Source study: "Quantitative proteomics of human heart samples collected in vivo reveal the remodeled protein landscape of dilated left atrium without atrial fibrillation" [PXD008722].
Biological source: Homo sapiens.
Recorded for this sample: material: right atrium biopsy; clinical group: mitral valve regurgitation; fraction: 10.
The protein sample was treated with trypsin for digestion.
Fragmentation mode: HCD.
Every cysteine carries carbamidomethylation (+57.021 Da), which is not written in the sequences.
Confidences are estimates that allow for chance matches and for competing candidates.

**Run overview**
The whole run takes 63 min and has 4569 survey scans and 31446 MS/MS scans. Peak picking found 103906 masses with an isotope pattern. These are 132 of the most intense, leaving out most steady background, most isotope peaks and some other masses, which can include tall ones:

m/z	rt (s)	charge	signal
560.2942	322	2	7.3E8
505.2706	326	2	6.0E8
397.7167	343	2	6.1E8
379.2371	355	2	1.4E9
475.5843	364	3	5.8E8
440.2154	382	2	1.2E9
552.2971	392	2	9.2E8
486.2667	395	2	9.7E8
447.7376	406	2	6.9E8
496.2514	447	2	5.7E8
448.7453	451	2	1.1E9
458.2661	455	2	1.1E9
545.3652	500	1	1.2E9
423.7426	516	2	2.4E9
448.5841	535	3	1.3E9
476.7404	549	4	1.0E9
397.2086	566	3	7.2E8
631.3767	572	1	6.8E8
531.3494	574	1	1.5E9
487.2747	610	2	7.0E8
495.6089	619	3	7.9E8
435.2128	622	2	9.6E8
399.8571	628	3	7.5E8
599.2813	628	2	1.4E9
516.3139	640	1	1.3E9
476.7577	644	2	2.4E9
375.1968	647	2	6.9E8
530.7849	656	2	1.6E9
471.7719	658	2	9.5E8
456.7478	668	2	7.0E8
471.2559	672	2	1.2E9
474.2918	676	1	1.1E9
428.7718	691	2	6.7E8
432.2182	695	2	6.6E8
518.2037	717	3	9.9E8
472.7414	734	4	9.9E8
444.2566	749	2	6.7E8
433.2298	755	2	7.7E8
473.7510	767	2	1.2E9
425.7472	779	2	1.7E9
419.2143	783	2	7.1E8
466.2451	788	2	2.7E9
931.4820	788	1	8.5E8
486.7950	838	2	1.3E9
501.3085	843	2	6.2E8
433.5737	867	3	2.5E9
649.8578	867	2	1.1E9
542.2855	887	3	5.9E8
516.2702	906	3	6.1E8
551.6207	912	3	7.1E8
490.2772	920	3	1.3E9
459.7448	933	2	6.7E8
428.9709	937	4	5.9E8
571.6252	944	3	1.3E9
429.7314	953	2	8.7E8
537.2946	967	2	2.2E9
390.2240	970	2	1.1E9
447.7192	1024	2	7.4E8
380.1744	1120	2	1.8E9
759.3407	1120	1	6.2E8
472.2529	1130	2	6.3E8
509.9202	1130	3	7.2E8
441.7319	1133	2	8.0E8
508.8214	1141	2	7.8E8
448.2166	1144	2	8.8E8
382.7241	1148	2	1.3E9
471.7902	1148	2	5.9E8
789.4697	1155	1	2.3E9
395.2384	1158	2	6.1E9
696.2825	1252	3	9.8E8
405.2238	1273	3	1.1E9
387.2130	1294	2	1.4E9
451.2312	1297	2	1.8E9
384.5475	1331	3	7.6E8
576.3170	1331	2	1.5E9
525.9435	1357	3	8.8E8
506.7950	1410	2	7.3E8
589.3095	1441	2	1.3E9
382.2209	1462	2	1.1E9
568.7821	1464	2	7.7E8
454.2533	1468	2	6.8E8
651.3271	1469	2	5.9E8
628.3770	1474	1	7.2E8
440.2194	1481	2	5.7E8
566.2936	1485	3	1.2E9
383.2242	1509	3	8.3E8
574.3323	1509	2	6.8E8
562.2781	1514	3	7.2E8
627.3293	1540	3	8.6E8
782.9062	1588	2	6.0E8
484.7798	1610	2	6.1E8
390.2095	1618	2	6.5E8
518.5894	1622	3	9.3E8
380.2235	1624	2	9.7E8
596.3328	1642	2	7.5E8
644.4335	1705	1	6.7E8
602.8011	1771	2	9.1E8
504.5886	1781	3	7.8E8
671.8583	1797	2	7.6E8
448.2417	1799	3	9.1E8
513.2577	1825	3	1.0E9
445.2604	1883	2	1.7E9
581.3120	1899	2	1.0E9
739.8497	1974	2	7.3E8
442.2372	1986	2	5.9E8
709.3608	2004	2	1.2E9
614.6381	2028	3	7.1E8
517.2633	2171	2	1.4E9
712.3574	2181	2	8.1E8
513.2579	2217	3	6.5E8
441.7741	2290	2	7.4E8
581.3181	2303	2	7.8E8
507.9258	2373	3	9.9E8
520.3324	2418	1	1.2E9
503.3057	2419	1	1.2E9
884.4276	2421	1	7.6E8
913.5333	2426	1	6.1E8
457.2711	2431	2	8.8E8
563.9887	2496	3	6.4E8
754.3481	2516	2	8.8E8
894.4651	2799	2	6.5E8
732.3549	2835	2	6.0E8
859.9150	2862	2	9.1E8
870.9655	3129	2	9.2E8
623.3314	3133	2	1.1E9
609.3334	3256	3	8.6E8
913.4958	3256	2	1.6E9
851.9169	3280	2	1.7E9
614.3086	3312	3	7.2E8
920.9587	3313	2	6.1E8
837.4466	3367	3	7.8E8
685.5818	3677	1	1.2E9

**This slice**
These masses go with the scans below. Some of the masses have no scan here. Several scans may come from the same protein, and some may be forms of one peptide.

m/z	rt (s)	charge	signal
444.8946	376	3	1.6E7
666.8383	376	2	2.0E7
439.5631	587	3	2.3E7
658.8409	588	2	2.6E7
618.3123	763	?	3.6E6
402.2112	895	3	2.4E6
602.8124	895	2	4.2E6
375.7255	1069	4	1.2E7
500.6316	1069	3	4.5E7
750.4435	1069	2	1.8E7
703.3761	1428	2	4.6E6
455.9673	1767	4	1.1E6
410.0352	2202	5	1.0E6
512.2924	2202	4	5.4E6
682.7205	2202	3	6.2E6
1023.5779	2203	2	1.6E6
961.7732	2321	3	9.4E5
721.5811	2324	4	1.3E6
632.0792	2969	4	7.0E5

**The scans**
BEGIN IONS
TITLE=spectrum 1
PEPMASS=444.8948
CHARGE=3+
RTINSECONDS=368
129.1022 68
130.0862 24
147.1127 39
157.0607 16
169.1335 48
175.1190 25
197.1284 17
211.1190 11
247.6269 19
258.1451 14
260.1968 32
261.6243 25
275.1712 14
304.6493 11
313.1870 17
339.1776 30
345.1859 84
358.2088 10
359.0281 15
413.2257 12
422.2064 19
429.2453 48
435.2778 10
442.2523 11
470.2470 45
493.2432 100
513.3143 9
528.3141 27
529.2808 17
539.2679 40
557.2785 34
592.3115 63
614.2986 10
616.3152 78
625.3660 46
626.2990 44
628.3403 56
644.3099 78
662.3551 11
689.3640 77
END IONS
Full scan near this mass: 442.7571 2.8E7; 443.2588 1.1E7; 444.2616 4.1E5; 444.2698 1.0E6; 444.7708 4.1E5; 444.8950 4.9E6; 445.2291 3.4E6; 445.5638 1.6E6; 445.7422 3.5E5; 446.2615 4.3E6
Assignments: y1 = 147.11 | y2 = 275.17 | y3 = 422.21 | y4 = 493.24 | y5 = 592.31 | y6 = 689.36 | y6(2+) = 345.19 | b4 = 413.23 | b5 = 470.25 | b6 = 557.28 | b7 = 644.31 | y1-H2O = 129.10 | y1-NH3 = 130.09 | y2-NH3 = 258.15 | y3-CH4SO = 358.21 | y4-CH4SO = 429.25 | y5-CH4SO = 528.31 | y6-CH4SO = 625.37 | y6-CH4SO(2+) = 313.19 | b2-NH3 = 211.12 | b6-H2O = 539.27 | b7-H2O = 626.30 | a5 = 442.25 | a6 = 529.28 | a7 = 616.32 | int(PV-CO) = 169.13 | int(PV) = 197.13
Peptide candidates:
#1 ARGQGSSPVAM(+15.99)QK | high
Source protein: Vinculin (VCL, P18206)

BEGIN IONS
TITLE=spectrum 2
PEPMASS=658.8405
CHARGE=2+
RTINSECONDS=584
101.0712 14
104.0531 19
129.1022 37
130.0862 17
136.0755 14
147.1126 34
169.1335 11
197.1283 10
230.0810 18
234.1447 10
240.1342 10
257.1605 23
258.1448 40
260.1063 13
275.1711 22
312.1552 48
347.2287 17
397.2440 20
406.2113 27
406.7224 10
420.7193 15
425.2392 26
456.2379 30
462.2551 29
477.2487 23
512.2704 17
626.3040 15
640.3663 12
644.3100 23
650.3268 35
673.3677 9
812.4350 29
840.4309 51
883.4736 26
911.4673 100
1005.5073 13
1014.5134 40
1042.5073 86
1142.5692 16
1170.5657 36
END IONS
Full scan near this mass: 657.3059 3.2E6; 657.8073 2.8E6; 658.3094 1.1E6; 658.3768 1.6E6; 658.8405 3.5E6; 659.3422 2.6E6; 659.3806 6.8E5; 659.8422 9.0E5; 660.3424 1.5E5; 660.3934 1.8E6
Compared with scan 1, this peptide measures about 16.00 Da lighter. The peaks in common include scan 1's b7, y1 and y2. Shifted by that mass: scan 1's y3 to 406.21, y4 to 477.25, y6 to 673.37.
Assignments: y1 = 147.11 | y2 = 275.17 | y3 = 406.21 | y4 = 477.25 | y6 = 673.37 | b7 = 644.31 | b9 = 840.43 | b9(2+) = 420.72 | b10 = 911.47 | b10(2+) = 456.24 | b11 = 1042.51 | b12 = 1170.57 | y1-H2O = 129.10 | y1-NH3 = 130.09 | y2-H2O = 257.16 | y2-NH3 = 258.14 | b7-H2O = 626.30 | a9 = 812.44 | a10 = 883.47 | a11 = 1014.51 | a12 = 1142.57 | p-NH3(2+) = 650.33 | int(PV-CO) = 169.13 | int(PV) = 197.13 | int(MQ) = 260.11 | immonium Q = 101.07 | immonium M = 104.05
Peptide candidates:
#1 ARGQGSSPVAMQK | fairly high
Source protein: Vinculin (VCL, P18206)

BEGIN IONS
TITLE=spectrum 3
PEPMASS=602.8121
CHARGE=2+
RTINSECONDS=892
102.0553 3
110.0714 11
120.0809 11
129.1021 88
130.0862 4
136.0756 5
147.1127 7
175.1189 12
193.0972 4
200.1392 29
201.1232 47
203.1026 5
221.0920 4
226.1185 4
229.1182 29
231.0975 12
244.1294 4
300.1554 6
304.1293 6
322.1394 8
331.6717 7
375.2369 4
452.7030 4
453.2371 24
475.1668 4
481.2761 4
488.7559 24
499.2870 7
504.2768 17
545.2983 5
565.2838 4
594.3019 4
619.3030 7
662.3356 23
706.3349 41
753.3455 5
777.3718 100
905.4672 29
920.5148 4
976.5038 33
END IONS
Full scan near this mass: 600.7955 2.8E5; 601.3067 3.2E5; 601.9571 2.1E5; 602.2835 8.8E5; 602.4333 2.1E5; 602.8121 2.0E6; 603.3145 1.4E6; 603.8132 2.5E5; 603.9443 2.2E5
Assignments: y1 = 175.12 | y3 = 375.24 | y4 = 504.28 | y5 = 619.30 | y6 = 706.33 | y7 = 777.37 | y8 = 905.47 | y8(2+) = 453.24 | y9 = 976.50 | y9(2+) = 488.76 | y10(2+) = 545.30 | b2 = 229.12 | b3 = 300.16 | b5 = 499.29 | b5-H2O = 481.28 | a2 = 201.12 | p-NH3(2+) = 594.30 | int(AK) = 200.14 | immonium E = 102.06
Peptide candidates:
#1 DIAKASDEVTR | high
Source protein: Vinculin (VCL, P18206)

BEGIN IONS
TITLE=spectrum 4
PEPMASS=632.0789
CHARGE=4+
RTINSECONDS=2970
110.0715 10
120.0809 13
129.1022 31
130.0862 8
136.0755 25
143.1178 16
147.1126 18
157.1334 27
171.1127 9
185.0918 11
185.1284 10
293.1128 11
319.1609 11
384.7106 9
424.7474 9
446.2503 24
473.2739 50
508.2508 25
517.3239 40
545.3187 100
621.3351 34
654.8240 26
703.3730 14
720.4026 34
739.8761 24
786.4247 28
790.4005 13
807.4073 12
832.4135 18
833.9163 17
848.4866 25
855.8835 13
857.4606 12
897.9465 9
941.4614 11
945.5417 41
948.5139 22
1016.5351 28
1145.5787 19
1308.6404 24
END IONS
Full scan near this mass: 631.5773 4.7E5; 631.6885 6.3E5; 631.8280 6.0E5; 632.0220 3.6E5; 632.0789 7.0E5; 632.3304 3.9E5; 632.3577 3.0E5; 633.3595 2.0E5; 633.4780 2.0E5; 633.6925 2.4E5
Assignments: y1 = 147.11 | y3 = 319.16 | y6 = 703.37 | y7 = 832.41 | y9 = 1016.54 | y10 = 1145.58 | y11 = 1308.64 | y11(2+) = 654.82 | y13(2+) = 739.88 | y14(2+) = 790.40 | y15(2+) = 833.92 | y17(2+) = 897.95 | y18(2+) = 941.46 | b4 = 446.25 | b5 = 545.32 | b8 = 786.42 | b9 = 857.46 | y1-H2O = 129.10 | y1-NH3 = 130.09 | b8-H2O(2+) = 384.71 | a5 = 517.32 | int(AV-CO) = 143.12 | int(AL-CO) = 157.13 | int(AV) = 171.11 | int(PS) = 185.09 | int(AL) = 185.13 | int(YE) = 293.11 | immonium F = 120.08 | immonium Y = 136.08
Peptide candidates:
#1 FRAAVPSGASTGIYEALELRDGDK as its M+2 isotope | high
Source protein: Beta-enolase (ENO3, P13929) (or a close relative)

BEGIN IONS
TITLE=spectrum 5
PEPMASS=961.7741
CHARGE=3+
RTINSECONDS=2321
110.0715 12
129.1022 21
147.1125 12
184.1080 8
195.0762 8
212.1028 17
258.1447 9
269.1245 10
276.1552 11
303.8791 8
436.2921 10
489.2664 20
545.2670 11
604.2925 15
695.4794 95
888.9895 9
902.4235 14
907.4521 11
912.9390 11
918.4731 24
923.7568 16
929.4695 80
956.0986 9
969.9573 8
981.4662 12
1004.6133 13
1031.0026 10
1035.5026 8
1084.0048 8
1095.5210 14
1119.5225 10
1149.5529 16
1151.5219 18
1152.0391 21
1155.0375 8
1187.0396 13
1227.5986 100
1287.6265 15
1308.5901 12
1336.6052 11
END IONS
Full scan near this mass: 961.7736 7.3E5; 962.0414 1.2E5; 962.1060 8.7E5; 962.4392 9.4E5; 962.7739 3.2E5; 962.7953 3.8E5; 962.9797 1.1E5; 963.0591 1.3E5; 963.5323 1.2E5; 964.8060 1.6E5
Assignments: y1 = 147.11 | y2 = 276.16 | y4 = 489.27 | y5 = 604.29 | y7 = 907.45 | y8 = 1035.50 | y9 = 1149.55 | y15(2+) = 969.96 | y18(2+) = 1151.52 | y19(2+) = 1187.04 | y22(2+) = 1336.61 | y23(3+) = 923.76 | b2 = 212.10 | b3 = 269.12 | y1-H2O = 129.10 | y2-H2O = 258.14 | y18-CH4SO(2+) = 1119.52 | y19-CH4SO(2+) = 1155.04 | b2-NH3 = 195.08 | a2 = 184.11 | p-NH3(3+) = 956.10 | immonium H = 110.07
Peptide candidates:
#1 NPGNQAAYEHFETM(+15.99)KNQW(+3.99)IDNVEK | fairly high
Source protein: Vinculin (VCL, P18206)

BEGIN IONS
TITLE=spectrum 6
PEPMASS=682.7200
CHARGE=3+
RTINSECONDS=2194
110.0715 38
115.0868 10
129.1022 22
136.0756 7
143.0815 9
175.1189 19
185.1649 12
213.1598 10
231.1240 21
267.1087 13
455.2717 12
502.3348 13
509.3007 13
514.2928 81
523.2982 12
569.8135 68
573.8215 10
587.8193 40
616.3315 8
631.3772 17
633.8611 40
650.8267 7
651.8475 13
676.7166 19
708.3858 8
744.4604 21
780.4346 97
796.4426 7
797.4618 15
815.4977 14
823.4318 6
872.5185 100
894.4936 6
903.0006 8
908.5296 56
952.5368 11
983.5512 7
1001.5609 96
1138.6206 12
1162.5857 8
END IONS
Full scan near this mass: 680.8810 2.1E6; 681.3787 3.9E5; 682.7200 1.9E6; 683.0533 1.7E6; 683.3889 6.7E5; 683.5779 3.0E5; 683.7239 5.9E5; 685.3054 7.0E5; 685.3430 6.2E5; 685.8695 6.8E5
Assignments: y1 = 175.12 | y4 = 502.33 | y5 = 631.38 | y6 = 744.46 | y7 = 815.50 | y8 = 872.52 | y9 = 1001.56 | y10 = 1138.62 | y10(2+) = 569.81 | y11(2+) = 633.86 | y14(2+) = 796.44 | y16(2+) = 903.00 | y17(2+) = 952.54 | b2 = 143.08 | b5 = 455.27 | b8 = 780.43 | b9 = 908.53 | b10(2+) = 523.30 | b11(2+) = 587.82 | b12(2+) = 616.33 | b13(2+) = 651.85 | b14(2+) = 708.39 | b16(2+) = 823.43 | y9-H2O = 983.55 | y16-NH3(2+) = 894.49 | b10-H2O(2+) = 514.29 | a2 = 115.09 | p-H2O(3+) = 676.72 | int(HE) = 267.11 | immonium H = 110.07
Peptide candidates:
#1 AAVGRPLDKHEGALETLLR | high
Source protein: Programmed cell death 6-interacting protein (PDCD6IP, Q8WUM4)

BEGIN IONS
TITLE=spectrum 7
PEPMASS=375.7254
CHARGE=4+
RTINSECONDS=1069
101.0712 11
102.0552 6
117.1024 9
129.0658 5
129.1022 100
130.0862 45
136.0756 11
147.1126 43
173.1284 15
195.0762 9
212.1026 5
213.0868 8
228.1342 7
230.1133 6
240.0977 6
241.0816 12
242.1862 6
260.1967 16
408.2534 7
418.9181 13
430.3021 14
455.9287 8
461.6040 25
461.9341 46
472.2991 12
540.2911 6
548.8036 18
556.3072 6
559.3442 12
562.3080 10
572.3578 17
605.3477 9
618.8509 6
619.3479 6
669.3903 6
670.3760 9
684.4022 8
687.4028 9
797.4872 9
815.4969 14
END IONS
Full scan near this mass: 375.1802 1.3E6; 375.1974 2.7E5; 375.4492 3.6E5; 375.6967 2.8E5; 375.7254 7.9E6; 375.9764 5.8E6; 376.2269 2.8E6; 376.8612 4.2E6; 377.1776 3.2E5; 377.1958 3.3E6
Assignments: y1 = 147.11 | y2 = 260.20 | y4 = 430.30 | y5 = 559.34 | y6 = 687.40 | y7 = 815.50 | y7(2+) = 408.25 | y8(2+) = 472.30 | y10(2+) = 572.36 | b2 = 228.13 | y1-H2O = 129.10 | y1-NH3 = 130.09 | y2-H2O = 242.19 | y6-H2O = 669.39 | y6-NH3 = 670.38 | y7-H2O = 797.49 | immonium Q = 101.07 | immonium E = 102.06
Peptide candidates:
#1 VQESLKKQEGLLK | high
Source protein: Programmed cell death 6-interacting protein (PDCD6IP, Q8WUM4)

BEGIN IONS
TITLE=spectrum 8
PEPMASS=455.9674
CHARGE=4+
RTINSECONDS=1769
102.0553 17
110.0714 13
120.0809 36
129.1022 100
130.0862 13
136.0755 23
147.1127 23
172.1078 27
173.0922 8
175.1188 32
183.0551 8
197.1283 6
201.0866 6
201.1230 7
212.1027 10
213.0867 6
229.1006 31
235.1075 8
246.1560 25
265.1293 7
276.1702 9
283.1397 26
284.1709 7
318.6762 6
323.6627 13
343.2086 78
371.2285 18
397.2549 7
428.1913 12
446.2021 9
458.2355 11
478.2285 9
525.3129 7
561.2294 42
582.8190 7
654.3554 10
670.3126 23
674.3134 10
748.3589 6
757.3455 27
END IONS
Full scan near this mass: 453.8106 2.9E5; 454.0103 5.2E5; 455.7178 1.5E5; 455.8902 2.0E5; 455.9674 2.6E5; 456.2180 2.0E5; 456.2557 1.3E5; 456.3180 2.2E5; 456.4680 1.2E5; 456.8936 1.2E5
Assignments: y1 = 175.12 | y2 = 246.16 | y3 = 343.21 | y3(2+) = 172.11 | y4 = 458.24 | y6 = 670.31 | y7 = 757.35 | b3 = 283.14 | b4 = 446.20 | b5 = 561.23 | b6 = 674.31 | b3-H2O = 265.13 | b4-H2O = 428.19 | int(PD) = 213.09 | int(FK) = 276.17 | int(DFKS) = 478.23 | immonium F = 120.08 | immonium Y = 136.08
Peptide candidates:
#1 N(-17.03)GKYDLDFKSPDDPAR | medium
Source protein: Beta-enolase (ENO3, P13929), if the peptide is right

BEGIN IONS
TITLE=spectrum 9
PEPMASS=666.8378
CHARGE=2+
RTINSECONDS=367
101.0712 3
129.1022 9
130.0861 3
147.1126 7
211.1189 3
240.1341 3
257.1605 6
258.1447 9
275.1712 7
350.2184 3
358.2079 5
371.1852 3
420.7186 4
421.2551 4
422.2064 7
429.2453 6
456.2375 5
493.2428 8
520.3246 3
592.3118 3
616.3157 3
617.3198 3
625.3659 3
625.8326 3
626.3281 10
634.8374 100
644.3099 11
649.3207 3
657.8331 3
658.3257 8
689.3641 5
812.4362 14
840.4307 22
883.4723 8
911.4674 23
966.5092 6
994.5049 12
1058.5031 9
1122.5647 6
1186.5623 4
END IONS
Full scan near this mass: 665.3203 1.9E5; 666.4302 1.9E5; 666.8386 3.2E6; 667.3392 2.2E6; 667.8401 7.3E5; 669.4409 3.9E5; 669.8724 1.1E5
Same neutral mass as scan 1, in a different charge state and at about the same time. Recurring here: that scan's b7, y1, y2, y3, y4, y5 and y6.
Assignments: y1 = 147.11 | y2 = 275.17 | y3 = 422.21 | y4 = 493.24 | y5 = 592.31 | y6 = 689.36 | b7 = 644.31 | b8(2+) = 371.19 | b9 = 840.43 | b9(2+) = 420.72 | b10 = 911.47 | b10(2+) = 456.24 | b11 = 1058.50 | b12 = 1186.56 | y1-H2O = 129.10 | y1-NH3 = 130.09 | y2-H2O = 257.16 | y2-NH3 = 258.14 | y3-CH4SO = 358.21 | y4-CH4SO = 429.25 | y6-CH4SO = 625.37 | b2-NH3 = 211.12 | b11-CH4SO = 994.50 | b12-CH4SO = 1122.56 | a7 = 616.32 | a9 = 812.44 | a10 = 883.47 | p-CH4SO(2+) = 634.84 | p-H2O(2+) = 657.83 | p-NH3(2+) = 658.33 | immonium Q = 101.07
Peptide candidates:
#1 ARGQGSSPVAM(+15.99)QK | high
Source protein: Vinculin (VCL, P18206)

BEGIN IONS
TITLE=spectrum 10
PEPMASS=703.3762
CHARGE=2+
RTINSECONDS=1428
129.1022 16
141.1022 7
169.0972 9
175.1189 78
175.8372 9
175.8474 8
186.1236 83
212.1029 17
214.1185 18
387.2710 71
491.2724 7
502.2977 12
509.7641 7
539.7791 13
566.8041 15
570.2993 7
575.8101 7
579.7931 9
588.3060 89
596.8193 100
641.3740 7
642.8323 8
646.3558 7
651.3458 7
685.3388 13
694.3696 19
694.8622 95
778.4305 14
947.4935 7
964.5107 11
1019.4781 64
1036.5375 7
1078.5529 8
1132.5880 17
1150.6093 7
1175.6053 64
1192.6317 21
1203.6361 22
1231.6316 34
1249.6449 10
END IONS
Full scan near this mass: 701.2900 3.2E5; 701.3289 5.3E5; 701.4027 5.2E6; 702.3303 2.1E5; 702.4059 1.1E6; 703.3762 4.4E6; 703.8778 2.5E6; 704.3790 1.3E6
Assignments: y1 = 175.12 | y3 = 387.27 | y4 = 502.30 | y7(2+) = 491.27 | y9 = 1192.63 | y9(2+) = 596.82 | y10(2+) = 646.36 | b2 = 214.12 | b8 = 1019.48 | b10 = 1231.63 | y5-NH3 = 641.37 | y6-NH3 = 778.43 | y7-NH3 = 964.51 | y8-NH3 = 1078.55 | y8-NH3(2+) = 539.78 | y9-NH3 = 1175.61 | y9-NH3(2+) = 588.31 | a2 = 186.12 | a10 = 1203.64 | p-H2O(2+) = 694.37 | p-NH3(2+) = 694.86 | int(PN) = 212.10
Peptide candidates:
#1 NVPNWHRDLVR | high
Source protein: GTP-binding nuclear protein Ran (RAN, P62826)

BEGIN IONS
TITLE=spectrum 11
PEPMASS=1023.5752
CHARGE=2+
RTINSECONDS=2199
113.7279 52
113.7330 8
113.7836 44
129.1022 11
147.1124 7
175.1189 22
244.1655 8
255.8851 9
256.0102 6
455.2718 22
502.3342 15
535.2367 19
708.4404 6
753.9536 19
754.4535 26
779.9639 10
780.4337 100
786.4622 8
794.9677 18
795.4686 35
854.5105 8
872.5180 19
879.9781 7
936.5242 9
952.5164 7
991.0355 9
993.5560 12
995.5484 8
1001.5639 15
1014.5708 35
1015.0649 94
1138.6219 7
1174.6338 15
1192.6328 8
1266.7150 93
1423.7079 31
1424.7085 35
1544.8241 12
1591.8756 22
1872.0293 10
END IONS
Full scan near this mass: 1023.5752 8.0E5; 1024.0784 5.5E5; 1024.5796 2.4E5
The same neutral mass as scan 6, in a different charge state and at about the same time. Recurring here: scan 6's b5, b8, y1, y4, y8, y9 and y10.
Assignments: y1 = 175.12 | y4 = 502.33 | y8 = 872.52 | y9 = 1001.56 | y10 = 1138.62 | y11 = 1266.72 | y14 = 1591.88 | b5 = 455.27 | b8 = 780.43 | b11 = 1174.63 | b15 = 1544.82 | b17(2+) = 879.98 | b18 = 1872.03 | b18(2+) = 936.52 | y8-H2O = 854.51 | p-H2O(2+) = 1014.57 | p-NH3(2+) = 1015.06
Peptide candidates:
#1 AAVGRPLDKHEGALETLLR | fairly high
Source protein: Programmed cell death 6-interacting protein (PDCD6IP, Q8WUM4)

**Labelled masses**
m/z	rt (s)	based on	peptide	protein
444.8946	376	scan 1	ARGQGSSPVAM(+15.99)QK	VCL
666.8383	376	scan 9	ARGQGSSPVAM(+15.99)QK	VCL
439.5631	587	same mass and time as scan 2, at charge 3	ARGQGSSPVAMQK	VCL
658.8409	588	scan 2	ARGQGSSPVAMQK	VCL
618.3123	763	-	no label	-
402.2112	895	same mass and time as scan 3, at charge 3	DIAKASDEVTR	VCL
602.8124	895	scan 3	DIAKASDEVTR	VCL
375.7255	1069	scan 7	VQESLKKQEGLLK	PDCD6IP
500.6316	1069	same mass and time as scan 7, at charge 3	VQESLKKQEGLLK	PDCD6IP
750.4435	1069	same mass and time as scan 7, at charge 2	VQESLKKQEGLLK	PDCD6IP
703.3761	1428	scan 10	NVPNWHRDLVR	RAN
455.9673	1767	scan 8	N(-17.03)GKYDLDFKSPDDPAR (uncertain)	ENO3, if the peptide is right
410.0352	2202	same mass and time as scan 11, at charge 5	AAVGRPLDKHEGALETLLR	PDCD6IP
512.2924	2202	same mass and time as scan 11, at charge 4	AAVGRPLDKHEGALETLLR	PDCD6IP
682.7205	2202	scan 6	AAVGRPLDKHEGALETLLR	PDCD6IP
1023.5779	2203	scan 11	AAVGRPLDKHEGALETLLR	PDCD6IP
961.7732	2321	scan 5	NPGNQAAYEHFETM(+15.99)KNQW(+3.99)IDNVEK	VCL
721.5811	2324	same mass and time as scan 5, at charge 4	NPGNQAAYEHFETM(+15.99)KNQW(+3.99)IDNVEK	VCL
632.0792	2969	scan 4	FRAAVPSGASTGIYEALELRDGDK as its M+2 isotope	ENO3 (or a close relative)

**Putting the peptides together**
- Scans 1, 2, 3, 5 and 9: 3 peptides of Vinculin (VCL, P18206). These scans cover residues 340-352, 685-708 and 1021-1031 of its 1134 residues.
- Scans 6, 7 and 11: 2 peptides of Programmed cell death 6-interacting protein (PDCD6IP, Q8WUM4). These scans cover residues 52-70 and 615-627 of its 868 residues.